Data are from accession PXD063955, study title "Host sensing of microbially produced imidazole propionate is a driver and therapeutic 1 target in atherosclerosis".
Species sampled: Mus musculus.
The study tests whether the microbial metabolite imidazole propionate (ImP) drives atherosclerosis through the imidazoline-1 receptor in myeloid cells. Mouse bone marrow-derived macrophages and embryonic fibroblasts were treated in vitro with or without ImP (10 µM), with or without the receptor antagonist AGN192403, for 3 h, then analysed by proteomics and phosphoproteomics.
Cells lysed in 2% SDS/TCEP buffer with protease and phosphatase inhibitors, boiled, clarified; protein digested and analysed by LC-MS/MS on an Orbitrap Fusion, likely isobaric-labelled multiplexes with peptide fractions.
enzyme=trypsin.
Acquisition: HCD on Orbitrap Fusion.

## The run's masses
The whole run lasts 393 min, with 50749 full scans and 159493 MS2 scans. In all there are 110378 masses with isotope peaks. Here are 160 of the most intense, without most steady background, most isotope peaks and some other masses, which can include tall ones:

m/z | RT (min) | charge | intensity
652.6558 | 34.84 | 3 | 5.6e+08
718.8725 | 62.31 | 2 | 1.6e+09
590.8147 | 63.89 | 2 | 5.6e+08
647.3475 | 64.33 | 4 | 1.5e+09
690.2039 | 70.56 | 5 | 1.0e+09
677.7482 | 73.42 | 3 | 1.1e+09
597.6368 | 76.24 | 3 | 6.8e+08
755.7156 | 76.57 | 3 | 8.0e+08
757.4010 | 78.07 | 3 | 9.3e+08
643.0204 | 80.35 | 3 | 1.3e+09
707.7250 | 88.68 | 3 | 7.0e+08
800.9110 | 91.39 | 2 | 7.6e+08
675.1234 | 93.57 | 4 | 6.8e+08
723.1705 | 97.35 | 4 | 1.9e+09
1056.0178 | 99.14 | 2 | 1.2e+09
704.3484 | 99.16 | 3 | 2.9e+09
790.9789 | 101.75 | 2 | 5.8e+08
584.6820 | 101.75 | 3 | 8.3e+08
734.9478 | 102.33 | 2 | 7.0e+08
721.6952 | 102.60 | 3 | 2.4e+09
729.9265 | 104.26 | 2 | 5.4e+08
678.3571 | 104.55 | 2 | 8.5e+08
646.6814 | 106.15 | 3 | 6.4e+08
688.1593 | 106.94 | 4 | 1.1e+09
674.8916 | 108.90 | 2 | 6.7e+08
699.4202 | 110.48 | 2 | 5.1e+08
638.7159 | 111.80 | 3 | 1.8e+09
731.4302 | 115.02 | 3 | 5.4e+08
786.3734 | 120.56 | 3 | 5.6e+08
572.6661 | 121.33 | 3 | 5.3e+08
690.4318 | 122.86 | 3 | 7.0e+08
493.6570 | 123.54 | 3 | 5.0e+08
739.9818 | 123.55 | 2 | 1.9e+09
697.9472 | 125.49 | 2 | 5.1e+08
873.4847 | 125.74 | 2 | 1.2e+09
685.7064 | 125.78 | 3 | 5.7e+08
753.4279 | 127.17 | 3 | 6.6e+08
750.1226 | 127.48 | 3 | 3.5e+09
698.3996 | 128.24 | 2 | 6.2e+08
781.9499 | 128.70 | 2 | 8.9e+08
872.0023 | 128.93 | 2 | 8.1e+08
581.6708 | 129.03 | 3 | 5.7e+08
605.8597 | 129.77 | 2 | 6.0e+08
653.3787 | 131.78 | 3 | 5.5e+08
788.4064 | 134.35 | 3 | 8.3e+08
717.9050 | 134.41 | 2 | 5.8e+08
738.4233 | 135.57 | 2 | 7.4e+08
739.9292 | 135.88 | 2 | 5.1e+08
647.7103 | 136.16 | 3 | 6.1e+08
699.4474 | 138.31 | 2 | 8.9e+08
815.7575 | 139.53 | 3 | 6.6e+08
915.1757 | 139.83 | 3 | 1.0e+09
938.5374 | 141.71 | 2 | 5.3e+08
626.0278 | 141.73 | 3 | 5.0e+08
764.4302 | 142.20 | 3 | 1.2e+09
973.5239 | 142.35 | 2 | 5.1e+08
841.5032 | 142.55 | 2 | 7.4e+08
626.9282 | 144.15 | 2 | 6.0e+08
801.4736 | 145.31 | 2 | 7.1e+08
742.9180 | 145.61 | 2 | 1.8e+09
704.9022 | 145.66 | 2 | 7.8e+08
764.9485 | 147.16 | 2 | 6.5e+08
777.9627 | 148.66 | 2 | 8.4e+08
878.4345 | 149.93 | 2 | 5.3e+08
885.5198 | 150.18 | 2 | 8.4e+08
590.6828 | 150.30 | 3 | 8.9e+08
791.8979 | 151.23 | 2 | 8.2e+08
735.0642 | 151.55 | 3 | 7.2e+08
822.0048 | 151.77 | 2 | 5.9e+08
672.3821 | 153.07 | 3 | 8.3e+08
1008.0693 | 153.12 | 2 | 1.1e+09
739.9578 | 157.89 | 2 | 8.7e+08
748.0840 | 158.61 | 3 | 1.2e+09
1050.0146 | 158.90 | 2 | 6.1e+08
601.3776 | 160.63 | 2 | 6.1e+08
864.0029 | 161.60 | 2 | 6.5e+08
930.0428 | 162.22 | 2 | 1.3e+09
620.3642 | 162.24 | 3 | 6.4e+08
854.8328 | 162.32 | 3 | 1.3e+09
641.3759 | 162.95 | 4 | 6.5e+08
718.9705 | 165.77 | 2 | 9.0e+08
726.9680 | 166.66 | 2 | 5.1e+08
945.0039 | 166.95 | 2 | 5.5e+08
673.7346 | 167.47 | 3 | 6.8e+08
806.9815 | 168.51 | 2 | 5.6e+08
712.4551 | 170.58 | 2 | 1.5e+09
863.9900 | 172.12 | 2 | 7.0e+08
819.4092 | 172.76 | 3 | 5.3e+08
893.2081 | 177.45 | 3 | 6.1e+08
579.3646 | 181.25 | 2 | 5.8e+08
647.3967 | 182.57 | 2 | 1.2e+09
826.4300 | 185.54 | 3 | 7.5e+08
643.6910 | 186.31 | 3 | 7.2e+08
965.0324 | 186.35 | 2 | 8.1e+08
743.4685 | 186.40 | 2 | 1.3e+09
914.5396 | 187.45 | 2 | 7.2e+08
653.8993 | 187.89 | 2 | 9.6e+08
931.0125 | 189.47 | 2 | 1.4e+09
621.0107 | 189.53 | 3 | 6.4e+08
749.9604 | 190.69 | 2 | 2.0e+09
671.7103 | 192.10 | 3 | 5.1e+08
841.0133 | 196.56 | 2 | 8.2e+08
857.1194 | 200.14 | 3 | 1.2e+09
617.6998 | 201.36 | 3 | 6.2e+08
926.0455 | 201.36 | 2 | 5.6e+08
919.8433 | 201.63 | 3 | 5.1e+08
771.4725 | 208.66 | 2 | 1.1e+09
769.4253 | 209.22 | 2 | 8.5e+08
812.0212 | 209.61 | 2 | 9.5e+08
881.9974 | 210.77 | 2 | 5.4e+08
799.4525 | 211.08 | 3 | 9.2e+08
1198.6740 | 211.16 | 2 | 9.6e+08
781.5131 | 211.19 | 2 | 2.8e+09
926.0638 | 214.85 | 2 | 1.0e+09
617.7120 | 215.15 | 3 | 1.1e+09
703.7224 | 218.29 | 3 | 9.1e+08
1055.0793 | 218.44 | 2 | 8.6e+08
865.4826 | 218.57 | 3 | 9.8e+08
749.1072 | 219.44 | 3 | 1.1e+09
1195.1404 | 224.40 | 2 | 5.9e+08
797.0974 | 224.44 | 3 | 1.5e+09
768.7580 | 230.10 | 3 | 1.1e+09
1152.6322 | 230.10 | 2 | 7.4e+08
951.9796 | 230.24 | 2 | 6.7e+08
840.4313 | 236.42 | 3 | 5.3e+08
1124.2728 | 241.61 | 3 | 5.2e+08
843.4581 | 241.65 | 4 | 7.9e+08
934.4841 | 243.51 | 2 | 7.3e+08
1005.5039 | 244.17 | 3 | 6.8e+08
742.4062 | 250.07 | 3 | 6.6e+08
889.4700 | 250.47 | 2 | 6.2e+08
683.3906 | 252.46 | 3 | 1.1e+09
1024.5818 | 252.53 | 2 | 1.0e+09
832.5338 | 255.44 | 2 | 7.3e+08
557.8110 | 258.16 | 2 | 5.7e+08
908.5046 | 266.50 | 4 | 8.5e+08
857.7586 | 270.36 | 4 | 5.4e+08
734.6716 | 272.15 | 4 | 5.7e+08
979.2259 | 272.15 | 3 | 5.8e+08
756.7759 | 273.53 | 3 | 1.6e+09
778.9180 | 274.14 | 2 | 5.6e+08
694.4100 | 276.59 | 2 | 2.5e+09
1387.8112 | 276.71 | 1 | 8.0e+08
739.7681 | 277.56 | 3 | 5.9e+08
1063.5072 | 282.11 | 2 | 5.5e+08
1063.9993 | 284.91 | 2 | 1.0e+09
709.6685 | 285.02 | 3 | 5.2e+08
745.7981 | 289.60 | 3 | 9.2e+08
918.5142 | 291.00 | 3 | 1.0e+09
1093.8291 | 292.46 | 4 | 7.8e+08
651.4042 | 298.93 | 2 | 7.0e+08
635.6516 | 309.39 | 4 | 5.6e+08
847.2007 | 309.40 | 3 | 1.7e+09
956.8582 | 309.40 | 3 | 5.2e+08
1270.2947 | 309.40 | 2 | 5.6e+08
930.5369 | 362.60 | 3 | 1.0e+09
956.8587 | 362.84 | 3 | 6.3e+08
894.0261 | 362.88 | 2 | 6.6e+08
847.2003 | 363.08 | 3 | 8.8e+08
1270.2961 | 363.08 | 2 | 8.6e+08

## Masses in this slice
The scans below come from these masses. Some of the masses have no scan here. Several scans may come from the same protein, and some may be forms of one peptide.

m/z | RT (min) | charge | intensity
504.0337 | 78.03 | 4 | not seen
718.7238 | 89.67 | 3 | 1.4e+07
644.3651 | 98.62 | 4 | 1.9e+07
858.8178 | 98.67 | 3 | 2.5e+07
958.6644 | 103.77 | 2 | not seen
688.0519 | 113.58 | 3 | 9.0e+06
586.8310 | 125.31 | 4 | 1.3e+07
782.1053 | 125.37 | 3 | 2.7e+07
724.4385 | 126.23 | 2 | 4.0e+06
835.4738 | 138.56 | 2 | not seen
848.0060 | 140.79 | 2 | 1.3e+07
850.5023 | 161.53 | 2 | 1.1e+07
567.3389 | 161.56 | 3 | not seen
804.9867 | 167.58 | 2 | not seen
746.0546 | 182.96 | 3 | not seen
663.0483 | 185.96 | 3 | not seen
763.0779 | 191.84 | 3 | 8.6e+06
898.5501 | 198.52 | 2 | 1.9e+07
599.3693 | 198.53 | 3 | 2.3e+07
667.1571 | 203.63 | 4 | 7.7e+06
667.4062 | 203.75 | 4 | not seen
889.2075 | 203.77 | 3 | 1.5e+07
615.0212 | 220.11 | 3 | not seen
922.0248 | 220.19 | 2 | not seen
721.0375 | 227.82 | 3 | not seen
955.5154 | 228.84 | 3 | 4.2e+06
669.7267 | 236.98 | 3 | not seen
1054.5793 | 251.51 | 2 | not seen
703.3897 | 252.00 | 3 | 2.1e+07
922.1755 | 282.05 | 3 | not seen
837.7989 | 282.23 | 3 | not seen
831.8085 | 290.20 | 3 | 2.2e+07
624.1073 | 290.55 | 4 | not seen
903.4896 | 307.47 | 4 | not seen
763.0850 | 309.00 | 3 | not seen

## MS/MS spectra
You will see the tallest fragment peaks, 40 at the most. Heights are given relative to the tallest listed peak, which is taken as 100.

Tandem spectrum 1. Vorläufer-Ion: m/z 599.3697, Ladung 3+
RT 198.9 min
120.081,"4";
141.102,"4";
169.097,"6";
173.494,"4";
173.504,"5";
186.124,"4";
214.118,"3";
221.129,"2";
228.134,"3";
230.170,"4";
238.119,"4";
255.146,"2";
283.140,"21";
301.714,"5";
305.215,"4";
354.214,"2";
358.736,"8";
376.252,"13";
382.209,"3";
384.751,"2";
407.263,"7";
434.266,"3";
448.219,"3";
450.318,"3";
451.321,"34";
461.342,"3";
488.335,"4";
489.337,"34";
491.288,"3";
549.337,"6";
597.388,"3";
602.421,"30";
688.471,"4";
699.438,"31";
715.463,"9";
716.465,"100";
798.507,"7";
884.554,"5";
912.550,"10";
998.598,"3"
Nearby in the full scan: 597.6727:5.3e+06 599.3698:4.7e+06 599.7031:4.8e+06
Proposed sequence: (tmtpro)-ALINPANVTFK(tmtpro) (99%)
Protein: Acyl-protein thioesterase 1 (Lypla1, P97823)
Annotated peaks: y1 (451.321), y3 (699.438), y4 (798.507), y5 (912.550), b1 (376.252), b2 (489.337), b3 (602.421), b4 (716.465), b6 (884.554), b7 (998.598), a2 (461.342), a4 (688.471), int. PA-CO (141.102), int. PA (169.097), int. NV-CO (186.124), int. NV (214.118), int. IN (228.134), int. NPA (283.140), int. PANV (382.209), F immonium (120.081), cleaved tag (305.215)

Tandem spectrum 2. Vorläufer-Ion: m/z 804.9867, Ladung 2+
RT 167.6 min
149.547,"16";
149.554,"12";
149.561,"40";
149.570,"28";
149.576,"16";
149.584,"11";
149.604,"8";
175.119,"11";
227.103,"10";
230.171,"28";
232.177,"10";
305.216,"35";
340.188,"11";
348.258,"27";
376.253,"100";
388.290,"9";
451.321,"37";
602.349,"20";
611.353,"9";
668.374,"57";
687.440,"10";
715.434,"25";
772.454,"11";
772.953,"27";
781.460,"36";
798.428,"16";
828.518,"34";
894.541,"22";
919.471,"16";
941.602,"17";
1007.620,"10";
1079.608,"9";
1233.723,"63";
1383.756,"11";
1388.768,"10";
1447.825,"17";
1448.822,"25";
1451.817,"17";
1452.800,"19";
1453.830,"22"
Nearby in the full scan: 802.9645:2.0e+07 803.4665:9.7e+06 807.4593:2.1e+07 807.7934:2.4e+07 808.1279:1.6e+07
Proposed sequence: (tmtpro)-APEILLGC(cam)K(tmtpro) (99%)
Protein: Cyclin-dependent kinase 2 (Cdk2, P97377)
Annotated peaks: y1 (451.321), y2 (611.353), y3 (668.374), y4 (781.460), y5 (894.541), y6 (1007.620), y8 (1233.723), b1 (376.253), b3 (602.349), b4 (715.434), b5 (828.518), b6 (941.602), a1 (348.258), a4 (687.440), int. PE (227.103), int. PEI (340.188), cleaved tag (305.216)

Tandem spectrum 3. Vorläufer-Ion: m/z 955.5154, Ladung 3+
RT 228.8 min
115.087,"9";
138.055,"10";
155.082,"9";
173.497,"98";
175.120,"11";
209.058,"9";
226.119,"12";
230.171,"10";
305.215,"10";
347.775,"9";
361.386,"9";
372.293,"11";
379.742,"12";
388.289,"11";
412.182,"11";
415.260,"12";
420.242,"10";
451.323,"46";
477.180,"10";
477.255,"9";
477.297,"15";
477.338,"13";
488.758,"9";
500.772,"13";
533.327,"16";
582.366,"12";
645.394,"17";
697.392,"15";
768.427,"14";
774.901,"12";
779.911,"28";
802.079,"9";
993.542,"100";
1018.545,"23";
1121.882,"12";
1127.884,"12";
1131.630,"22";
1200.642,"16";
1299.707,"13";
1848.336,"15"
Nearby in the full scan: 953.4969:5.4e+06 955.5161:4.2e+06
Proposed sequence: (tmtpro)-DLPTETGLSVINNNVPQADMK(tmtpro) (90%)
Protein: A-kinase anchor protein 13 (Akap13, E9Q394)
Annotated peaks: y1 (451.323), y2 (582.366), y3 (697.392), y4 (768.427), y6 (993.542), b1 (420.242), b2 (533.327), b7 (1018.545), b8 (1131.630), y6-NH3++ (488.758), b9-H2O (1200.642), int. PQ (226.119), cleaved tag (305.215)

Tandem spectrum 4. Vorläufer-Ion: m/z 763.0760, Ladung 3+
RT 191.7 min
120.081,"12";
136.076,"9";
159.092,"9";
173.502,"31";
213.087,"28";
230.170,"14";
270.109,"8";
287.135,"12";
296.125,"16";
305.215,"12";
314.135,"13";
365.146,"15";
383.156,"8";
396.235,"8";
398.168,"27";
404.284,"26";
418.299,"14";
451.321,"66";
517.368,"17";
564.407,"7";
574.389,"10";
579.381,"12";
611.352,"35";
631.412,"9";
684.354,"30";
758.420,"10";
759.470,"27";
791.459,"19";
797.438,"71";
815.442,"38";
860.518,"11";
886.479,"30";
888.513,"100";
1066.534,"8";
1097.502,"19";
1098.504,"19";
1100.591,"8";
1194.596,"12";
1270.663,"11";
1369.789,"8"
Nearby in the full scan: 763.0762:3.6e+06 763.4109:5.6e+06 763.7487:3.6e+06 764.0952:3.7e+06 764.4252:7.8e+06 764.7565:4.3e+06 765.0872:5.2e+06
Proposed sequence: (tmtpro)-VLGGQEPDTSIAGFC(cam)K(tmtpro) (90%)
Protein: A-kinase anchor protein 13 (Akap13, E9Q394)
Annotated peaks: y1 (451.321), y2 (611.352), y3 (758.420), y4 (815.442), y5 (886.479), b1 (404.284), b2 (517.368), b3 (574.389), b4 (631.412), b5 (759.470), b6 (888.513), b8 (1100.591), b10-H2O (1270.663), a6 (860.518), int. PD (213.087), int. PDT-H2O (296.125), int. PDT (314.135), F immonium (120.081), cleaved tag (305.215)

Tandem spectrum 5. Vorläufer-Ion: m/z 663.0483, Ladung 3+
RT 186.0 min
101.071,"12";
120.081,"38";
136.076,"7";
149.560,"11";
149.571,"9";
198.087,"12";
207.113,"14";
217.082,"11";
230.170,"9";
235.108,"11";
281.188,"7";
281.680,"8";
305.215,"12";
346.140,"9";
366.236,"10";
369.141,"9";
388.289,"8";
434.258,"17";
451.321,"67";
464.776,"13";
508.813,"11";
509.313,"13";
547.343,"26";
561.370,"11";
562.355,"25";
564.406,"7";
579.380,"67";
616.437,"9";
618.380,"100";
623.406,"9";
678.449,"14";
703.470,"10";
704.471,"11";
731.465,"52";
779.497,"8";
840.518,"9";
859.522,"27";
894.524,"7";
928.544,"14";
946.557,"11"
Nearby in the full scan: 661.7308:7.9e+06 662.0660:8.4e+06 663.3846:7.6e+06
Proposed sequence: (tmtpro)-ELALQSFDTVQK(tmtpro) (99%)
Protein: ATP-dependent DNA helicase DDX31 (Ddx31, Q6NZQ2)
Annotated peaks: y1 (451.321), y2 (579.380), y3 (678.449), y4 (779.497), y5 (894.524), b1 (434.258), b2 (547.343), b3 (618.380), b4 (731.465), b5 (859.522), b6 (946.557), y2-H2O (561.370), y2-NH3 (562.355), y2-NH3++ (281.680), b6-H2O (928.544), a4 (703.470), int. SF-CO (207.113), int. DT (217.082), int. SF (235.108), Q immonium (101.071), F immonium (120.081), cleaved tag (305.215)

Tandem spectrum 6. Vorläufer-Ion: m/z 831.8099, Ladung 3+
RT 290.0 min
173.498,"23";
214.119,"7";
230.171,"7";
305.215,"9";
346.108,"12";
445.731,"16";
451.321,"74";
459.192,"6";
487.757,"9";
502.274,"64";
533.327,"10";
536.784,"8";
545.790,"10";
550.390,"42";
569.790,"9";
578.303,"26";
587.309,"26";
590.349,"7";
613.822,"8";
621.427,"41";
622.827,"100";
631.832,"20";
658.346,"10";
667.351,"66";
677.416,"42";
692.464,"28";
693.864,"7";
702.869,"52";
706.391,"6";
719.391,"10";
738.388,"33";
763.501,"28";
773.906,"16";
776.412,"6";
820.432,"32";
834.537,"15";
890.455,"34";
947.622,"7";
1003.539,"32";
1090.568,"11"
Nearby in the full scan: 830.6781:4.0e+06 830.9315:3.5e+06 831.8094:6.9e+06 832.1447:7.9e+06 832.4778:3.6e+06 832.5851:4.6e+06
Proposed sequence: (tmtpro)-DIGEGNLSTAAAAALAAAAVK(tmtpro) (99%)
Protein: SWI/SNF complex subunit SMARCC2 (Smarcc2, Q6PDG5)
Annotated peaks: y1 (451.321), y2 (550.390), y3 (621.427), y4 (692.464), y5 (763.501), y6 (834.537), y7 (947.622), b2 (533.327), b3 (590.349), b4 (719.391), b5 (776.412), b6 (890.455), b7 (1003.539), b8 (1090.568), int. AAA (214.119), cleaved tag (305.215)

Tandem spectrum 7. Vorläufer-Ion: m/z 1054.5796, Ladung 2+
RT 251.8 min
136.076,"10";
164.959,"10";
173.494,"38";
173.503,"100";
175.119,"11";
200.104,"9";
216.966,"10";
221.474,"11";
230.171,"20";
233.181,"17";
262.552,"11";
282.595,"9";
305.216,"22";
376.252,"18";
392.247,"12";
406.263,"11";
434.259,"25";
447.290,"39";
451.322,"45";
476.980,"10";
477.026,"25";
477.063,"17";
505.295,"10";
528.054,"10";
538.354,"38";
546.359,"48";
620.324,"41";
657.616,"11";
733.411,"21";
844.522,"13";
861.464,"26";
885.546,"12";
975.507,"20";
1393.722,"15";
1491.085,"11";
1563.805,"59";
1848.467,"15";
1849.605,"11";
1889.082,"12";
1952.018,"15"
Proposed sequence: (tmtpro)-EADIQNFTSFISK(tmtpro) (99%)
Protein: Enoyl-CoA delta isomerase 1, mitochondrial (Eci1, P42125)
Annotated peaks: y1 (451.322), y2 (538.354), y5 (885.546), b1 (434.259), b2 (505.295), b3 (620.324), b4 (733.411), b5 (861.464), b6 (975.507), a1 (406.263), cleaved tag (305.216)

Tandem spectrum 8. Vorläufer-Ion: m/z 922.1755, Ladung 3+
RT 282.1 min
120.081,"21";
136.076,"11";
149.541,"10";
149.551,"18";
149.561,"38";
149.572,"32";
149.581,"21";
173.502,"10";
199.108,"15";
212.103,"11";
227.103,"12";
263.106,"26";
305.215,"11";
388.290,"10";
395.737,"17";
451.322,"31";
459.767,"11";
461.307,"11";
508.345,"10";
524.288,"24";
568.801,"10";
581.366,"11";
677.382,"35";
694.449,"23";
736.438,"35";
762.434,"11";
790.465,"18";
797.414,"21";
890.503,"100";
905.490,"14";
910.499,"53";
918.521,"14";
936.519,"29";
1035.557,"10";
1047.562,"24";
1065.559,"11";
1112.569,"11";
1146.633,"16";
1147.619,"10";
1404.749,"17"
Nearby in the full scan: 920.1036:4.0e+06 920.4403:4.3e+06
Proposed sequence: (tmtpro)-GVTDLQEVITPEIEPLDC(cam)K(tmtpro) (90%)
Protein: A-kinase anchor protein 13 (Akap13, E9Q394)
Annotated peaks: y1 (451.322), y5 (936.519), y6 (1065.559), y9 (1404.749), b2 (461.307), b4 (677.382), b5 (790.465), b6 (918.521), b7 (1047.562), b8 (1146.633), y15-H2O++ (1035.557), cleaved tag (305.215)

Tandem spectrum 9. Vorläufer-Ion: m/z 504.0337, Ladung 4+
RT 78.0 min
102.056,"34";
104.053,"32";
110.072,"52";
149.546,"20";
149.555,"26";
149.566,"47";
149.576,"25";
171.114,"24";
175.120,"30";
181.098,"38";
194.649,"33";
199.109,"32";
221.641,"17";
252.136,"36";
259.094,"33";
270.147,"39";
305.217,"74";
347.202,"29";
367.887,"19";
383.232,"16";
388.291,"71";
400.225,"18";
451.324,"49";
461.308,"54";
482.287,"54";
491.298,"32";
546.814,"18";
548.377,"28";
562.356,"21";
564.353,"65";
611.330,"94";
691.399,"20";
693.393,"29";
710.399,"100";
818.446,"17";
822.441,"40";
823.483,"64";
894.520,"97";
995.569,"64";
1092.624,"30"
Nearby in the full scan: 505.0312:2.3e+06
Proposed sequence: MK(tmtpro)EEVPTALVEAHVR (99%)
Protein: SWI/SNF complex subunit SMARCC2 (Smarcc2, Q6PDG5)
Annotated peaks: y1 (175.120), y4 (482.287), y5 (611.330), y6 (710.399), y7 (823.483), y8 (894.520), y9 (995.569), y10 (1092.624), y10++ (546.814), b2 (564.353), b3 (693.393), b3++ (347.202), b4 (822.441), int. PT-CO (171.114), int. PT-H2O (181.098), int. PT (199.109), int. PTA-H2O (252.136), int. EE (259.094), int. PTA (270.147), int. PTAL (383.232), int. K(tmtpro)E (562.356), int. K(tmtpro)EE (691.399), E immonium (102.056), M immonium (104.053), H immonium (110.072), cleaved tag (305.217)

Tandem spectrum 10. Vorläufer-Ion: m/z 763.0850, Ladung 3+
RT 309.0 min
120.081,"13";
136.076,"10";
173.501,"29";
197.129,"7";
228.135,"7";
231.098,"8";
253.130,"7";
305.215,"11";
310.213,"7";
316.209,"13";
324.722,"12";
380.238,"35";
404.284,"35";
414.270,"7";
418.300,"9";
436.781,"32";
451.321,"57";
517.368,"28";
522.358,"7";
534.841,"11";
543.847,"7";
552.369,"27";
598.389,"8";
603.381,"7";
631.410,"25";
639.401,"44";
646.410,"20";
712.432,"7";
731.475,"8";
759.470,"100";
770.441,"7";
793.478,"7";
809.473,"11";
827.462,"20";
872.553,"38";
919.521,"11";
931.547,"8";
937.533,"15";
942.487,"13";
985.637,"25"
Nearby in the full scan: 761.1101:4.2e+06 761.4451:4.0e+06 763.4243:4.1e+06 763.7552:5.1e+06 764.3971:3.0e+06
Same precursor as scan 4, but 117 min later. Recurring here: that scan's b1, b2, b4, b5 and y1.
Proposed sequence: (tmtpro)-VLGGQEPDTSIAGFC(cam)K(tmtpro) (90%)
Protein: A-kinase anchor protein 13 (Akap13, E9Q394)
Annotated peaks: y1 (451.321), y15++ (942.487), b1 (404.284), b2 (517.368), b4 (631.410), b5 (759.470), a5 (731.475), int. LGG (228.135), F immonium (120.081), cleaved tag (305.215)
Further peaks fit a co-eluting peptide: (tmtpro)-VINQILTEMDGMSTK(tmtpro)/3 at m/z 763.42, with y2 (552.369), y3 (639.401), y4 (770.441), y5 (827.462), b5 (872.553), b6 (985.637)

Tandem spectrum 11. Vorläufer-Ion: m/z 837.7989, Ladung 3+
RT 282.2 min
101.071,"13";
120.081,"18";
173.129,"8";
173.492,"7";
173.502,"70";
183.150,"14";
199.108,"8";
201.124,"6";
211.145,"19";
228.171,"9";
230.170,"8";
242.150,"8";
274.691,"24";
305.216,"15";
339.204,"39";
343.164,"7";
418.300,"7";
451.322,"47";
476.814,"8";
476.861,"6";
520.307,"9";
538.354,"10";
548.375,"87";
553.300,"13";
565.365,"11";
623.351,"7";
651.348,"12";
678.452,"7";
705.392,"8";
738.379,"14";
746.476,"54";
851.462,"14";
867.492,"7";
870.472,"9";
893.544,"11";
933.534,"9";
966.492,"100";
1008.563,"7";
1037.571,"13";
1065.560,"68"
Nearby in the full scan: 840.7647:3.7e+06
Proposed sequence: (tmtpro)-TNMSLDVPLQVDFPTPK(tmtpro) picked at isotope +1 (98%)
Protein: Amyloid beta precursor protein binding family B member 2 (Apbb2, Q9DBR4)
Annotated peaks: y1 (451.322), y2 (548.375), y2++ (274.691), y4 (746.476), y5 (893.544), y6 (1008.563), b2 (520.307), b3 (651.348), b4 (738.379), b5 (851.462), b6 (966.492), b7 (1065.560), a3 (623.351), a7 (1037.571), int. SL-CO (173.129), int. PL-CO (183.150), int. PT (199.108), int. SL (201.124), int. PL (211.145), int. LQ (242.150), int. PLQ (339.204), int. QVD (343.164), int. PLQVD (553.300), Q immonium (101.071), F immonium (120.081), cleaved tag (305.216)

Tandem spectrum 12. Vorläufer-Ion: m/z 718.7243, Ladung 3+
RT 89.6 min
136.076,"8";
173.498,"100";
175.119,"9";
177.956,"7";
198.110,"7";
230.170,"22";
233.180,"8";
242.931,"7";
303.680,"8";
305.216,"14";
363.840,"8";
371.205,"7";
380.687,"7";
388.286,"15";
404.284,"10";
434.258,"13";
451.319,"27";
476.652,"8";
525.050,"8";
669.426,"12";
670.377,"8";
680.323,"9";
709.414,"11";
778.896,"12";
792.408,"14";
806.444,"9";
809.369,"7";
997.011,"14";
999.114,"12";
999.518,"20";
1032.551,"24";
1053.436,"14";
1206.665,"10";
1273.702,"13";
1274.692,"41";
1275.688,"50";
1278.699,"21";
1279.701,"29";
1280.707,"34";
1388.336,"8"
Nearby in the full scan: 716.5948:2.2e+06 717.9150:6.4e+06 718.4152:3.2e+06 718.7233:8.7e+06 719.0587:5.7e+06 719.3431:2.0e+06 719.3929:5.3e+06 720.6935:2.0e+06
Proposed sequence: (tmtpro)-EMDEEDK(tmtpro)AFK(tmtpro) (90%)
Protein: Translation machinery-associated protein 7 (Tma7, Q8K003)
Annotated peaks: y1 (451.319), y3 (669.426), b1 (434.258), b3 (680.323), b4 (809.369), b6 (1053.436), b8++ (778.896), cleaved tag (305.216)

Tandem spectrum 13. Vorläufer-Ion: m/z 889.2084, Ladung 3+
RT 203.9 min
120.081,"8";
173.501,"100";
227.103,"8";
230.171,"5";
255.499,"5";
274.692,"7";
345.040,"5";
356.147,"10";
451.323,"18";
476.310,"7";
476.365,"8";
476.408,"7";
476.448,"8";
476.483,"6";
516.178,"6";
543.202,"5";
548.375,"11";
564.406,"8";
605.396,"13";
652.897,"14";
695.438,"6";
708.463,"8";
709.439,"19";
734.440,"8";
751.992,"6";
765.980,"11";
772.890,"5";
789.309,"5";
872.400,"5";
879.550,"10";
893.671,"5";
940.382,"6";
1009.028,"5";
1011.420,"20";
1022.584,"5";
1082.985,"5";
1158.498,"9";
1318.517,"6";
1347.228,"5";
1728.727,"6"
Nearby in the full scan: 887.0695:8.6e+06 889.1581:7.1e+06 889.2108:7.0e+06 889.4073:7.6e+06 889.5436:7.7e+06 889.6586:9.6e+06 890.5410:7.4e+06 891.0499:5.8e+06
Proposed sequence: (tmtpro)-DLK(tmtpro)PQNLLINAEGSIK(tmtpro) (99%)
Protein: Cyclin-dependent kinase 2 (Cdk2, P97377)
Annotated peaks: y1 (451.323), y2 (564.406), y4 (708.463), y7 (1022.584), b6++ (652.897), b7++ (709.439), b8++ (765.980), b10++ (879.550)
Further peaks fit a co-eluting peptide: (tmtpro)-EGEC(cam)C(cam)AFC(cam)PEEYVSPNSEDVGVEGPK(tmtpro)/4 at m/z 889.16, with y2 (548.375), y3 (605.396), y4 (734.440), b5 (940.382), b6 (1011.420), b7 (1158.498), b8 (1318.517)

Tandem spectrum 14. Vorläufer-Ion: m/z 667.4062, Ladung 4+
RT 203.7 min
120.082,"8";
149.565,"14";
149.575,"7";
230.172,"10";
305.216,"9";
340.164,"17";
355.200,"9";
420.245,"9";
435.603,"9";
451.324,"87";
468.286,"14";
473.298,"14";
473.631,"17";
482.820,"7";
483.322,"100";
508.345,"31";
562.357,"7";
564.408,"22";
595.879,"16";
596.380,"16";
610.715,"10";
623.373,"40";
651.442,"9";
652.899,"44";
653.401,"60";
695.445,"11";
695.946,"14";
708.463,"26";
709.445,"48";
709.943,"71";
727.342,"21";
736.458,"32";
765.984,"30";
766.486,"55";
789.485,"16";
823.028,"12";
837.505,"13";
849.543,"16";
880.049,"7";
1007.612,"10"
Proposed sequence: (tmtpro)-DLK(tmtpro)PQNLLINAEGSIK(tmtpro) picked at isotope +1 (80%); alternatively (tmtpro)-DLK(tmtpro)PQNLLIN(deam)AEGSIK(tmtpro) (15%)
Either deamidation, or the instrument picked a heavier isotope.
Protein: Cyclin-dependent kinase 2 (Cdk2, P97377)
Annotated peaks (top candidate): y1 (451.324), y2 (564.408), y3 (651.442), y4 (708.463), y5 (837.505), y15++++ (562.357), b1 (420.245), b3++ (483.322), b5++ (595.879), b6++ (652.899), b7++ (709.445), b8++ (765.984), int. PQN (340.164), cleaved tag (305.216), b5++ isotope (596.380), b6++ isotope (653.401), b7++ isotope (709.943), b8++ isotope (766.486)

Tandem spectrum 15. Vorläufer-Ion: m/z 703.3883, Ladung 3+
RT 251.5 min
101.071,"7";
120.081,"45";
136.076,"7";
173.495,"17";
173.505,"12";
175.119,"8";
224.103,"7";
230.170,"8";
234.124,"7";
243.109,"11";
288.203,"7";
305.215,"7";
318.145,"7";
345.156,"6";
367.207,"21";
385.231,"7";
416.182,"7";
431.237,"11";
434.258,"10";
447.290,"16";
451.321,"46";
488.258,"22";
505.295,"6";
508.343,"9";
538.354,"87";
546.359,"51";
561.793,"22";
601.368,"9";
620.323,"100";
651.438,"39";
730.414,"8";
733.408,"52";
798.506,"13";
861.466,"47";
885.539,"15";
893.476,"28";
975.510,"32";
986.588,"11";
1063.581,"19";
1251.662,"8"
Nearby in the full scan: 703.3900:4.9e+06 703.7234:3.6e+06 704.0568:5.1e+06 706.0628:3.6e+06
The same neutral mass as scan 7, in a different charge state and at about the same time. The peaks in common include that scan's b2, b3, b4, b5, b6, y1, y2 and y5.
Proposed sequence: (tmtpro)-EADIQNFTSFISK(tmtpro) (99%)
Protein: Enoyl-CoA delta isomerase 1, mitochondrial (Eci1, P42125)
Annotated peaks: y1 (451.321), y2 (538.354), y3 (651.438), y4 (798.506), y5 (885.539), y6 (986.588), b1 (434.258), b2 (505.295), b3 (620.323), b4 (733.408), b5 (861.466), b6 (975.510), int. QN (243.109), Q immonium (101.071), F immonium (120.081), cleaved tag (305.215)

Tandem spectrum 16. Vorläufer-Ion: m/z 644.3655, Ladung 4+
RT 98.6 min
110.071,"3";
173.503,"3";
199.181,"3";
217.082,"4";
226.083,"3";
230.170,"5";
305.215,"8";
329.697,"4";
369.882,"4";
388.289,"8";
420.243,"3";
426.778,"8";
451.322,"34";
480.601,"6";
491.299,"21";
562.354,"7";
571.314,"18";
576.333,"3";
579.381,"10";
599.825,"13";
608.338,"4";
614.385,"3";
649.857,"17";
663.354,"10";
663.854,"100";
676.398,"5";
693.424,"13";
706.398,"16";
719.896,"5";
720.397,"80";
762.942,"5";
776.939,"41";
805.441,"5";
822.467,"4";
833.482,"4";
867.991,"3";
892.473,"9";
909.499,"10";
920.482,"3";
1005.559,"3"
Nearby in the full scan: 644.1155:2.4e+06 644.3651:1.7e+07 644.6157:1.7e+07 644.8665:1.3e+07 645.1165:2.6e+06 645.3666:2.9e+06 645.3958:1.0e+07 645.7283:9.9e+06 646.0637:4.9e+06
Proposed sequence: (tmtpro)-DK(tmtpro)EC(cam)GQLLISENQK(tmtpro) (99%)
Protein: PHD finger protein 6 (Phf6, Q9D4J7)
Annotated peaks: y1 (451.322), y2 (579.381), y3 (693.424), y4 (822.467), y5 (909.499), b1 (420.243), b2++ (426.778), b3++ (491.299), b4++ (571.314), b5++ (599.825), b6++ (663.854), b7++ (720.397), b8++ (776.939), b9++ (833.482), y2-NH3 (562.354), y3-NH3 (676.398), y4-NH3 (805.441), y5-NH3 (892.473), y6-NH3 (1005.559), b10-H2O++ (867.991), int. SE (217.082), cleaved tag (305.215)

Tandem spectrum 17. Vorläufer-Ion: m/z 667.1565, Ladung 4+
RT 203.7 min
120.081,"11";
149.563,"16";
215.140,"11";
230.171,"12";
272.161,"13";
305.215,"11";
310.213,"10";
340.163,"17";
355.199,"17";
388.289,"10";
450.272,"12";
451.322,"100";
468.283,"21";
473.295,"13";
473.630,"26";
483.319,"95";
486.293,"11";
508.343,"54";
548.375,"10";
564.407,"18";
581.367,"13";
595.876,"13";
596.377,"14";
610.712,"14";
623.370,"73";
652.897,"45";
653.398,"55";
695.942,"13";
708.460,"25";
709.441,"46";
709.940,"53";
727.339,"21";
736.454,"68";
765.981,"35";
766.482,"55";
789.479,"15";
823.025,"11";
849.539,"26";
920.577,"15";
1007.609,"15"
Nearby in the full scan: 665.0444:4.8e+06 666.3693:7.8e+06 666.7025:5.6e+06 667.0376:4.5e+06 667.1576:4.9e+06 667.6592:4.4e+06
The same neutral mass as scan 13, at another charge and at about the same time. The peaks in common include that scan's b6++, b7++, b8++, y1, y2 and y4.
Proposed sequence: (tmtpro)-DLK(tmtpro)PQNLLINAEGSIK(tmtpro) (99%)
Protein: Cyclin-dependent kinase 2 (Cdk2, P97377)
Annotated peaks: y1 (451.322), y2 (564.407), y4 (708.460), b3++ (483.319), b5++ (595.876), b6++ (652.897), b7++ (709.441), b8++ (765.981), int. PQN (340.163), cleaved tag (305.215), b5++ isotope (596.377), b6++ isotope (653.398), b7++ isotope (709.940), b8++ isotope (766.482)

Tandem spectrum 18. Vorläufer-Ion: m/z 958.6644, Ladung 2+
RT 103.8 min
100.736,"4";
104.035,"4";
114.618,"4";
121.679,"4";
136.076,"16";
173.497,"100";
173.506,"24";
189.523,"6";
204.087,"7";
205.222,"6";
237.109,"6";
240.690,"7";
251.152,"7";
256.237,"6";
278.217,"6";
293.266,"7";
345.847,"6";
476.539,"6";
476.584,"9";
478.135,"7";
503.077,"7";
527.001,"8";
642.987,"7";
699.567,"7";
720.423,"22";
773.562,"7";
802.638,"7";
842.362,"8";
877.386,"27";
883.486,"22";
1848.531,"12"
Proposed sequence: unknown

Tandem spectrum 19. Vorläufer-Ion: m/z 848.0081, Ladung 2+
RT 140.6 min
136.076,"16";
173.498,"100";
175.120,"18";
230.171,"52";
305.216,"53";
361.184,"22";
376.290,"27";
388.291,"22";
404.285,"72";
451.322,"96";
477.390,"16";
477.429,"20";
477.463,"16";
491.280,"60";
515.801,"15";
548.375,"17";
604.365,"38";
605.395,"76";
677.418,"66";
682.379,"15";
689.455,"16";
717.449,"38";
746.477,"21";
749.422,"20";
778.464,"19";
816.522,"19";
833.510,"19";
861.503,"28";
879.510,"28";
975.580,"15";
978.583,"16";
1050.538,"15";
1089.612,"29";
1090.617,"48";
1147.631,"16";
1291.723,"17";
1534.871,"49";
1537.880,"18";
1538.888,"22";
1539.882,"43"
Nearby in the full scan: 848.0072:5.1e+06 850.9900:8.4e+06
Proposed sequence: (tmtpro)-ADLIVTTPEK(tmtpro) (90%)
Protein: Activating signal cointegrator 1 complex subunit 3 (Ascc3, E9PZJ8)
Annotated peaks: y1 (451.322), y3 (677.418), y4 (778.464), y5 (879.510), y6 (978.583), b2 (491.280), b3 (604.365), b4 (717.449), b5 (816.522), y5-H2O (861.503), a4 (689.455), cleaved tag (305.216)
Further peaks fit a co-eluting peptide: (tmtpro)-VTQLDLDGPK(tmtpro)/2 at m/z 847.50, with y2 (548.375), y3 (605.395), b4 (746.477), y5 (833.510), b7 (1089.612)

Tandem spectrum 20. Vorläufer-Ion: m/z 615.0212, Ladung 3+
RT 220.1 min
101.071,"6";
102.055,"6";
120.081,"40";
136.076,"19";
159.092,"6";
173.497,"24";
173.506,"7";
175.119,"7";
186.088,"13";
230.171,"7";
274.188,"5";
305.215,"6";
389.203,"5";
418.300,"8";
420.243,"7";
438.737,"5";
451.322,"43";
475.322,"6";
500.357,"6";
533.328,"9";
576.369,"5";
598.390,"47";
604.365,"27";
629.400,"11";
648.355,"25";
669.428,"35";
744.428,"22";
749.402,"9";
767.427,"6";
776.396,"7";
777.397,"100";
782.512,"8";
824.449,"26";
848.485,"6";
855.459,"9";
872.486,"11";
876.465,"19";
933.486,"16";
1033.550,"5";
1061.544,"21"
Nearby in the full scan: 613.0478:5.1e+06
Proposed sequence: (tmtpro)-DLDEVGQLAFK(tmtpro) (99%)
Protein: Activating signal cointegrator 1 complex subunit 3 (Ascc3, E9PZJ8)
Annotated peaks: y1 (451.322), y2 (598.390), y3 (669.428), y4 (782.512), b1 (420.243), b2 (533.328), b3 (648.355), b4 (777.397), b5 (876.465), b6 (933.486), b7 (1061.544), a4 (749.402), a7 (1033.550), int. GQ (186.088), Q immonium (101.071), E immonium (102.055), F immonium (120.081), cleaved tag (305.215)

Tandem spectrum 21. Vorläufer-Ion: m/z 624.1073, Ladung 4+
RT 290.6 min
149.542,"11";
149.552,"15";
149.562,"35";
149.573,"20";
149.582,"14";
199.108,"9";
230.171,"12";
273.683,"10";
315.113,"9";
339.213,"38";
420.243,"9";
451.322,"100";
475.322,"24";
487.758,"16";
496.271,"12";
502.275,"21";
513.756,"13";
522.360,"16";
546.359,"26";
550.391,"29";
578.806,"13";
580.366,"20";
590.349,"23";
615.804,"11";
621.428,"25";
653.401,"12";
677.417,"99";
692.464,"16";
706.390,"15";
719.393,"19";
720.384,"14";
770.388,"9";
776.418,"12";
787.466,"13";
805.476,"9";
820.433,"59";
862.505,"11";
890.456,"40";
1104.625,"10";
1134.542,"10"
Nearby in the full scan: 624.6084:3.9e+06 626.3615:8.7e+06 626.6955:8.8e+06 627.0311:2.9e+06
The same neutral mass as scan 6, in a different charge state. Shared peaks include that scan's b3, b4, b5, b6, y1, y2, y3 and y4.
Proposed sequence: (tmtpro)-DIGEGNLSTAAAAALAAAAVK(tmtpro) (90%)
Protein: SWI/SNF complex subunit SMARCC2 (Smarcc2, Q6PDG5)
Annotated peaks: y1 (451.322), y2 (550.391), y3 (621.428), y4 (692.464), b1 (420.243), b3 (590.349), b4 (719.393), b5 (776.418), b6 (890.456)
Further peaks fit a co-eluting peptide: (tmtpro)-GLAC(cam)NPGC(cam)IITQLLPEK(tmtpro)/4 at m/z 623.85, with b2 (475.322), b3 (546.359), y2 (580.366), y3 (677.417), b4 (706.390), b5 (820.433), b8 (1134.542)

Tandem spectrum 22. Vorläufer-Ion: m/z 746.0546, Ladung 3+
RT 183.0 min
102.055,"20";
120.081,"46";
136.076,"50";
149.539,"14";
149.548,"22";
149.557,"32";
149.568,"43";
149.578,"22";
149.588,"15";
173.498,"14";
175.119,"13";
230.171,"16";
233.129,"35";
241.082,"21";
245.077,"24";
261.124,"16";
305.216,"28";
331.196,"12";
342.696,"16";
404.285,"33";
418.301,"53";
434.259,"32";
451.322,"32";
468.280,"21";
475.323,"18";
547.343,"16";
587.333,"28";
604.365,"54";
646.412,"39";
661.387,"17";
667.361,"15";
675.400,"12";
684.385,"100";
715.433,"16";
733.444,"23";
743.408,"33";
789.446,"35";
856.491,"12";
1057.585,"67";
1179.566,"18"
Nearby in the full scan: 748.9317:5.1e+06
Proposed sequence: (tmtpro)-VAEGQETC(cam)PYLPPFPAR (99%)
Protein: Large ribosomal subunit protein mL38 (Mrpl38, Q8K2M0)
Annotated peaks: y1 (175.119), y5 (587.333), y6 (684.385), y6++ (342.696), y9 (1057.585), b1 (404.285), b2 (475.323), b3 (604.365), b4 (661.387), b5 (789.446), b8 (1179.566), y6-NH3 (667.361), int. PY-CO (233.129), int. PY (261.124), E immonium (102.055), F immonium (120.081), Y immonium (136.076), cleaved tag (305.216)

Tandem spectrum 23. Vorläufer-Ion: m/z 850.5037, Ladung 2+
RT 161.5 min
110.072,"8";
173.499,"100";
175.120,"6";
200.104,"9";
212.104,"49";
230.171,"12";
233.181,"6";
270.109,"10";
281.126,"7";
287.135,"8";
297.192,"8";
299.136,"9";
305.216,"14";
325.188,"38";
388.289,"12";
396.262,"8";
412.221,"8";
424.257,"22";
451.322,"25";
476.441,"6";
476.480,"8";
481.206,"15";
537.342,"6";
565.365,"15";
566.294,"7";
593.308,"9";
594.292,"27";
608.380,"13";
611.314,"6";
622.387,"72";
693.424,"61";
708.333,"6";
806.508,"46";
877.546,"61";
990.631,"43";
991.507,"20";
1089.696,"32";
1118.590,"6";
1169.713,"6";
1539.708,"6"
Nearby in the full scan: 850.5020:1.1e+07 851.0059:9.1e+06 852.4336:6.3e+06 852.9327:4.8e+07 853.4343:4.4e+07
Proposed sequence: QASPNIVIALAGNK(tmtpro) (99%)
Protein: Ras-related protein Rab-5C (Rab5c, P35278)
Annotated peaks: y1 (451.322), y2 (565.365), y3 (622.387), y4 (693.424), y5 (806.508), y6 (877.546), y7 (990.631), y8 (1089.696), b2 (200.104), b3 (287.135), b6 (611.314), b3-NH3 (270.109), b5-NH3 (481.206), b6-H2O (593.308), b6-NH3 (594.292), int. PN (212.104), int. SPN-H2O (281.126), int. SPN (299.136), int. PNI (325.188), int. SPNI (412.221), int. PNIV (424.257), int. PNIVI (537.342), int. PNIVIA (608.380), cleaved tag (305.216)

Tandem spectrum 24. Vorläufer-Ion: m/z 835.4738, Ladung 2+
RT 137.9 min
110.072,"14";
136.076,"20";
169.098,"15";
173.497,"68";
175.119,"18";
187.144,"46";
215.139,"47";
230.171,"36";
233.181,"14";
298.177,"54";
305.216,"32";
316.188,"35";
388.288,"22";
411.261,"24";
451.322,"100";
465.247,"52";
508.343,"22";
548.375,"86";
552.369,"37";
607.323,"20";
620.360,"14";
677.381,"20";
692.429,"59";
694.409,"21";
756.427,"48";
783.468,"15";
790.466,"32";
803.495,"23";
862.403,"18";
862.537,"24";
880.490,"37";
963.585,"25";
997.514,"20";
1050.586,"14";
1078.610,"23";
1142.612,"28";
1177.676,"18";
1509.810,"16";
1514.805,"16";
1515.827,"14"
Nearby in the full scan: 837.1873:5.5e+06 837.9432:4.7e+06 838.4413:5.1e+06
Proposed sequence: (tmtpro)-DTVGIWGEGK(tmtpro) (99%)
Protein: Amyloid beta precursor protein binding family B member 2 (Apbb2, Q9DBR4)
Annotated peaks: y1 (451.322), y2 (508.343), y4 (694.409), y5 (880.490), y7 (1050.586), b3 (620.360), b4 (677.381), b5 (790.466), cleaved tag (305.216)

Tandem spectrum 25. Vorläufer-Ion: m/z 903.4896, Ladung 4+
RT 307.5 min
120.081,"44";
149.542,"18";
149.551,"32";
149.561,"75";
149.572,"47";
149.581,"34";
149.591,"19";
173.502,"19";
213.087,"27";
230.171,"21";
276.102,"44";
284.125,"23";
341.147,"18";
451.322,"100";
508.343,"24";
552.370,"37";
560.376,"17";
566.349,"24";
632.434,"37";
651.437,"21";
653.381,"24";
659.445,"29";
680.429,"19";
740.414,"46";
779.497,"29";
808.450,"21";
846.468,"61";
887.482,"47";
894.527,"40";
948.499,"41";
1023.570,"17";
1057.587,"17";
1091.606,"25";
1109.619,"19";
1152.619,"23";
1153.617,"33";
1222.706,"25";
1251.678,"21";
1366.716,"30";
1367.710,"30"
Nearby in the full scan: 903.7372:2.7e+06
Proposed sequence: (tmtpro)-AALVSDFTLPEEGVSVVVPESSTALGQDGK(tmtpro) (90%)
Protein: A-kinase anchor protein 13 (Akap13, E9Q394)
Annotated peaks: y1 (451.322), y2 (508.343), y5 (808.450), y14++ (846.468), y22++ (1251.678), b3 (560.376), b4 (659.445), b8 (1109.619), b9 (1222.706), y15-NH3++ (887.482), y24-H2O++ (1366.716), b8-H2O (1091.606), F immonium (120.081)

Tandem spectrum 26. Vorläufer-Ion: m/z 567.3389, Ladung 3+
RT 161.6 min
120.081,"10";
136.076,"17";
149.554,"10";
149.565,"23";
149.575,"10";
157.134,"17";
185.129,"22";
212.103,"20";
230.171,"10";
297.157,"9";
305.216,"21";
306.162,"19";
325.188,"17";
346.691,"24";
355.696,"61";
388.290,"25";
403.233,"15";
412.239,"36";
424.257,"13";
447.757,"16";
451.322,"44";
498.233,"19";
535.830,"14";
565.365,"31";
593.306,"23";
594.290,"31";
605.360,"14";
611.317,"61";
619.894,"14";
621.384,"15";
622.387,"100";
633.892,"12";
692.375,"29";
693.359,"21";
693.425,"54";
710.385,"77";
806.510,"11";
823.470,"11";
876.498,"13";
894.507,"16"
The same neutral mass as scan 23, in a different charge state and at about the same time. The peaks in common include that scan's b6, y1, y2, y3, y4 and y5.
Proposed sequence: QASPNIVIALAGNK(tmtpro) (99%)
Protein: Ras-related protein Rab-5C (Rab5c, P35278)
Annotated peaks: y1 (451.322), y2 (565.365), y3 (622.387), y4 (693.425), y5 (806.510), b5 (498.233), b6 (611.317), b7 (710.385), b8 (823.470), b9 (894.507), y3-NH3 (605.360), b6-H2O (593.306), b6-NH3 (594.290), b7-H2O (692.375), b7-NH3 (693.359), b9-H2O (876.498), int. IA-CO (157.134), int. IA (185.129), int. PN (212.103), int. PNI (325.188), int. PNIV (424.257), cleaved tag (305.216)

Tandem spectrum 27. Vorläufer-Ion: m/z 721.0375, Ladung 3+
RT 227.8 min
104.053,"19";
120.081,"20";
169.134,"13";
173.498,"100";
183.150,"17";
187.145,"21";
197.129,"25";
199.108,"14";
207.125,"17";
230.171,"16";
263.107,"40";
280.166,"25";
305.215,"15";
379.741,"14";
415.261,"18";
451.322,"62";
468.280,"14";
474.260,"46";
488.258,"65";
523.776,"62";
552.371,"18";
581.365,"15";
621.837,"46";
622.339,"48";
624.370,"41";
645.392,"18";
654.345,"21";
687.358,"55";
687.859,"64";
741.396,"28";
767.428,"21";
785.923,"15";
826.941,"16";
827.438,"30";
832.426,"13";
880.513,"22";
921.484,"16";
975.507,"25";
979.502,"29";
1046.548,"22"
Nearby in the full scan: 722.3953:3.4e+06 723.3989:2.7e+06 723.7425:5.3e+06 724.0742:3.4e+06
Proposed sequence: (tmtpro)-YIC(cam)PHAPVMPVTLNMN (80%)
Protein: Acyl-protein thioesterase 1 (Lypla1, P97823), if the peptide is right
Annotated peaks: b1 (468.280), b2 (581.365), b3 (741.396), b5 (975.507), b5++ (488.258), b6 (1046.548), b6++ (523.776), b8++ (621.837), b9++ (687.358), b12-H2O++ (826.941), M immonium (104.053), cleaved tag (305.215), b8++ isotope (622.339), b9++ isotope (687.859), b12-H2O++ isotope (827.438)

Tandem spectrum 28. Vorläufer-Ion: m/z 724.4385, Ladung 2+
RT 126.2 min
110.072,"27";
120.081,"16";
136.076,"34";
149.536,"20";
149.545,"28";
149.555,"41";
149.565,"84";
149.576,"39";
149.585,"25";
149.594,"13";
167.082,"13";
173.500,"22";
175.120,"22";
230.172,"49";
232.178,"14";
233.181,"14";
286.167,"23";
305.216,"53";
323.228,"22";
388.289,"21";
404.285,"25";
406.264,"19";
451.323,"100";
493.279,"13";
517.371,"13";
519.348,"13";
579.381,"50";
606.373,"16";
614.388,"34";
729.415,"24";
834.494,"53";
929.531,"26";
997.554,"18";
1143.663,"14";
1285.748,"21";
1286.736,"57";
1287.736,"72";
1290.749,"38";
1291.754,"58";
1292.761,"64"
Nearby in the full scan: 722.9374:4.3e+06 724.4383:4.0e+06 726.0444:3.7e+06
Proposed sequence: (tmtpro)-TISLDYK(tmtpro) (99%)
Protein: Activating signal cointegrator 1 complex subunit 3 (Ascc3, E9PZJ8)
Annotated peaks: y1 (451.323), y2 (614.388), y3 (729.415), y5 (929.531), b1 (406.264), b2 (519.348), b5 (834.494), b6 (997.554), Y immonium (136.076), cleaved tag (305.216)

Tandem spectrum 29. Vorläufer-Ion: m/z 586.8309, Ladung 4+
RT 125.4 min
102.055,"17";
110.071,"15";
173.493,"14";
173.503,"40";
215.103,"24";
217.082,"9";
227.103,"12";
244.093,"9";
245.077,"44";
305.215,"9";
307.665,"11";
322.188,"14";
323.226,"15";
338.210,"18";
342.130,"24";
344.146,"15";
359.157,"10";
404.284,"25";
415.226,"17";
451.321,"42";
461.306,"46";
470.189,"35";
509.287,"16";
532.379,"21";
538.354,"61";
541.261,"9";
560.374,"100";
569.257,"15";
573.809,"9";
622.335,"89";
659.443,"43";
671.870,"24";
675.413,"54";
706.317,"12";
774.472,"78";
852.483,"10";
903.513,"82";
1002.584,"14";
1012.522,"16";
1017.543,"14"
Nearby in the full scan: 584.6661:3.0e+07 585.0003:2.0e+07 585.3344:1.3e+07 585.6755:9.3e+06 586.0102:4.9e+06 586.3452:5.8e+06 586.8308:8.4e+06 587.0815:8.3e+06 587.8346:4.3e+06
Proposed sequence: (tmtpro)-VGVVDEVVPEDQVHSK(tmtpro) (99%)
Protein: Enoyl-CoA delta isomerase 1, mitochondrial (Eci1, P42125)
Annotated peaks: y1 (451.321), y2 (538.354), y3 (675.413), y3++ (338.210), y6++ (509.287), y7++ (573.809), y8++ (622.335), y8+++ (415.226), y9++ (671.870), b1 (404.284), b2 (461.306), b3 (560.374), b4 (659.443), b5 (774.472), b6 (903.513), b7 (1002.584), a3 (532.379), int. VD (215.103), int. DE-CO (217.082), int. PE (227.103), int. DQ (244.093), int. DE (245.077), int. PED (342.130), int. VDE (344.146), int. PEDQ (470.189), int. PEDQV (569.257), int. PEDQVH (706.317), E immonium (102.055), H immonium (110.071), cleaved tag (305.215)

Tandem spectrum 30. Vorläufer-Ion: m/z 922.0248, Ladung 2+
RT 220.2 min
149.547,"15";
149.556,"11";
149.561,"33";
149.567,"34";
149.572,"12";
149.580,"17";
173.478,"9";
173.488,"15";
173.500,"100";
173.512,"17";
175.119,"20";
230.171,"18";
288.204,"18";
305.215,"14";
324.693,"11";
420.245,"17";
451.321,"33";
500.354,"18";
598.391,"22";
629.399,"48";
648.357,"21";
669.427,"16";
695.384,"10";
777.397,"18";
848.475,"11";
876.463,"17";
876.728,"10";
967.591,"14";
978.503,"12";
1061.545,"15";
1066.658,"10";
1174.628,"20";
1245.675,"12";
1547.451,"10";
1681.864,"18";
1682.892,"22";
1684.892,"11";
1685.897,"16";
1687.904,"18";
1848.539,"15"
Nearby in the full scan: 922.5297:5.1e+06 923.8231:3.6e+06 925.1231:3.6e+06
The same neutral mass as scan 20, in a different charge state and at about the same time. Recurring here: that scan's b1, b3, b4, b5, b7, y1, y2 and y3.
Proposed sequence: (tmtpro)-DLDEVGQLAFK(tmtpro) (99%)
Protein: Activating signal cointegrator 1 complex subunit 3 (Ascc3, E9PZJ8)
Annotated peaks: y1 (451.321), y2 (598.391), y3 (669.427), y6 (967.591), y7 (1066.658), b1 (420.245), b3 (648.357), b4 (777.397), b5 (876.463), b7 (1061.545), b8 (1174.628), b9 (1245.675), a5 (848.475), cleaved tag (305.215)

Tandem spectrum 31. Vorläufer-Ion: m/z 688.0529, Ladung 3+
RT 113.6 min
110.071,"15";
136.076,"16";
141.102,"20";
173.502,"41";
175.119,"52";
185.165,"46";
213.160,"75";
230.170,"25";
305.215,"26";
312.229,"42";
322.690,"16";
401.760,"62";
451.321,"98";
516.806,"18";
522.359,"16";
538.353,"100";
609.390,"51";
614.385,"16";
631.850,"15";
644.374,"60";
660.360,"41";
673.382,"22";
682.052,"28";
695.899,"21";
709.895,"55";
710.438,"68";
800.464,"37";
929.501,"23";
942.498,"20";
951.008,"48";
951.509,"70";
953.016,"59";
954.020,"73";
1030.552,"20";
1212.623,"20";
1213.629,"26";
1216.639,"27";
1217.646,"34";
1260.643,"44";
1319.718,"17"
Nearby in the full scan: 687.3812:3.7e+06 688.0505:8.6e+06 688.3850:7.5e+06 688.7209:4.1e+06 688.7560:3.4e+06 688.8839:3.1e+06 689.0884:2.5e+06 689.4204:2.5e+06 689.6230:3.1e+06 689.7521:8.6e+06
Proposed sequence: (tmtpro)-IRLDTETEGVPSTAIR (90%)
Protein: Cyclin-dependent kinase 2 (Cdk2, P97377)
Annotated peaks: y1 (175.119), y6 (644.374), y6++ (322.690), y8 (800.464), y9 (929.501), y10 (1030.552), y12 (1260.643), b4++ (401.760), b6++ (516.806), b8++ (631.850), b9 (1319.718), b9++ (660.360), b10++ (709.895), precursor-H2O+++ (682.052), cleaved tag (305.215)

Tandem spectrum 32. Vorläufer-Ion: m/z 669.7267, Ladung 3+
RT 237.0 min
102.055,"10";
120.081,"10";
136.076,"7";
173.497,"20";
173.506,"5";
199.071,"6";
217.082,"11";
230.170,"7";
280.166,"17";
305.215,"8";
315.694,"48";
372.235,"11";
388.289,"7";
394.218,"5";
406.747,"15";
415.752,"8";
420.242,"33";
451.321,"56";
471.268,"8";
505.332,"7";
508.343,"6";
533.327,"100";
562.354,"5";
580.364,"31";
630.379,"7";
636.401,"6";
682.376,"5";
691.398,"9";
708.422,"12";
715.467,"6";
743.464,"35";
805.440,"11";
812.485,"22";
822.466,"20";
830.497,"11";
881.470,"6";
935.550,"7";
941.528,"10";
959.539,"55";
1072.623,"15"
Proposed sequence: (tmtpro)-DIPISELLNQEK(tmtpro) (99%)
Protein: A-kinase anchor protein 13 (Akap13, E9Q394)
Annotated peaks: y1 (451.321), y2 (580.364), y3 (708.422), y4 (822.466), y5 (935.550), b1 (420.242), b2 (533.327), b3 (630.379), b4 (743.464), b5 (830.497), b6 (959.539), b7 (1072.623), y2-H2O (562.354), y3-NH3 (691.398), y4-NH3 (805.440), b5-H2O (812.485), b6-H2O (941.528), a2 (505.332), a4 (715.467), int. SE-H2O (199.071), int. SE (217.082), E immonium (102.055), cleaved tag (305.215)

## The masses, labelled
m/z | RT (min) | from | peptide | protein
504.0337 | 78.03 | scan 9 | MK(tmtpro)EEVPTALVEAHVR | Smarcc2
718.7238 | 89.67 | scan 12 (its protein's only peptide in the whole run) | (tmtpro)-EMDEEDK(tmtpro)AFK(tmtpro) | Tma7 (rests on one peptide)
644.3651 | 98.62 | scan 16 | (tmtpro)-DK(tmtpro)EC(cam)GQLLISENQK(tmtpro) | Phf6
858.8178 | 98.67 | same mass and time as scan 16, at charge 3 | (tmtpro)-DK(tmtpro)EC(cam)GQLLISENQK(tmtpro) | Phf6
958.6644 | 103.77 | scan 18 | not assigned | -
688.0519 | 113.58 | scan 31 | (tmtpro)-IRLDTETEGVPSTAIR | Cdk2
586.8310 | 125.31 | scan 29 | (tmtpro)-VGVVDEVVPEDQVHSK(tmtpro) | Eci1
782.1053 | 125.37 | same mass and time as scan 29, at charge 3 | (tmtpro)-VGVVDEVVPEDQVHSK(tmtpro) | Eci1
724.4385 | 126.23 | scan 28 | (tmtpro)-TISLDYK(tmtpro) | Ascc3
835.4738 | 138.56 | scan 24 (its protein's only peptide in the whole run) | (tmtpro)-DTVGIWGEGK(tmtpro) | Apbb2 (rests on one peptide)
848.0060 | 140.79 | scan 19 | (tmtpro)-ADLIVTTPEK(tmtpro) | Ascc3
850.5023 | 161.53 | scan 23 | QASPNIVIALAGNK(tmtpro) | Rab5c
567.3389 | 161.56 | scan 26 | QASPNIVIALAGNK(tmtpro) | Rab5c
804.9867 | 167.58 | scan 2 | (tmtpro)-APEILLGC(cam)K(tmtpro) | Cdk2
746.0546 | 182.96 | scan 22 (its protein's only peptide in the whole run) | (tmtpro)-VAEGQETC(cam)PYLPPFPAR | Mrpl38 (rests on one peptide)
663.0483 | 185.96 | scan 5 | (tmtpro)-ELALQSFDTVQK(tmtpro) | Ddx31
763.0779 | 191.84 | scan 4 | (tmtpro)-VLGGQEPDTSIAGFC(cam)K(tmtpro) | Akap13
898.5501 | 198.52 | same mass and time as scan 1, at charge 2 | (tmtpro)-ALINPANVTFK(tmtpro) | Lypla1
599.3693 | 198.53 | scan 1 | (tmtpro)-ALINPANVTFK(tmtpro) | Lypla1
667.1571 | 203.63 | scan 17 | (tmtpro)-DLK(tmtpro)PQNLLINAEGSIK(tmtpro) | Cdk2
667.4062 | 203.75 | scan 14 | (tmtpro)-DLK(tmtpro)PQNLLINAEGSIK(tmtpro) picked at isotope +1 (uncertain) | Cdk2
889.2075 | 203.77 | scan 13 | (tmtpro)-DLK(tmtpro)PQNLLINAEGSIK(tmtpro) | Cdk2
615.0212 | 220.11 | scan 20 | (tmtpro)-DLDEVGQLAFK(tmtpro) | Ascc3
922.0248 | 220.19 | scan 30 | (tmtpro)-DLDEVGQLAFK(tmtpro) | Ascc3
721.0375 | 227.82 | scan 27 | (tmtpro)-YIC(cam)PHAPVMPVTLNMN (uncertain) | Lypla1, if the peptide is right
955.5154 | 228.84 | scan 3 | (tmtpro)-DLPTETGLSVINNNVPQADMK(tmtpro) | Akap13
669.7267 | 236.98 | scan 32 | (tmtpro)-DIPISELLNQEK(tmtpro) | Akap13
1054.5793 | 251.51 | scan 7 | (tmtpro)-EADIQNFTSFISK(tmtpro) | Eci1
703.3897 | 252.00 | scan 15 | (tmtpro)-EADIQNFTSFISK(tmtpro) | Eci1
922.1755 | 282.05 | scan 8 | (tmtpro)-GVTDLQEVITPEIEPLDC(cam)K(tmtpro) | Akap13
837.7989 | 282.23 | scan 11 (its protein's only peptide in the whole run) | (tmtpro)-TNMSLDVPLQVDFPTPK(tmtpro) picked at isotope +1 | Apbb2 (rests on one peptide)
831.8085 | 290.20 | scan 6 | (tmtpro)-DIGEGNLSTAAAAALAAAAVK(tmtpro) | Smarcc2
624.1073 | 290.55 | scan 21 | (tmtpro)-DIGEGNLSTAAAAALAAAAVK(tmtpro) | Smarcc2
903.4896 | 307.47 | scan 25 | (tmtpro)-AALVSDFTLPEEGVSVVVPESSTALGQDGK(tmtpro) | Akap13
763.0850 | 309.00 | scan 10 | (tmtpro)-VLGGQEPDTSIAGFC(cam)K(tmtpro) | Akap13

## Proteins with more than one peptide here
- Scans 2, 13, 14, 17 and 31: 3 peptides of Cyclin-dependent kinase 2 (Cdk2, P97377). These scans cover residues 35-50, 127-142 and 170-178 of its 346 residues.
- Scans 3, 4, 8, 10, 25 and 32: 5 peptides of A-kinase anchor protein 13 (Akap13, E9Q394). These scans cover residues 595-610, 887-916, 1094-1105, 1119-1137 and 1168-1188 of its 2776 residues.
- Scans 6, 9 and 21: 2 peptides of SWI/SNF complex subunit SMARCC2 (Smarcc2, Q6PDG5). These scans cover residues 703-717 and 852-872 of its 1213 residues.
- Scans 7, 15 and 29: 2 peptides of Enoyl-CoA delta isomerase 1, mitochondrial (Eci1, P42125). These scans cover residues 207-222 and 258-270 of its 289 residues.
- Scans 11 and 24: 2 peptides of Amyloid beta precursor protein binding family B member 2 (Apbb2, Q9DBR4). These scans cover residues 459-468 and 569-585 of its 760 residues.
- Scans 19, 20, 28 and 30: 3 peptides of Activating signal cointegrator 1 complex subunit 3 (Ascc3, E9PZJ8). These scans cover residues 191-197, 463-473 and 1422-1431 of its 2198 residues.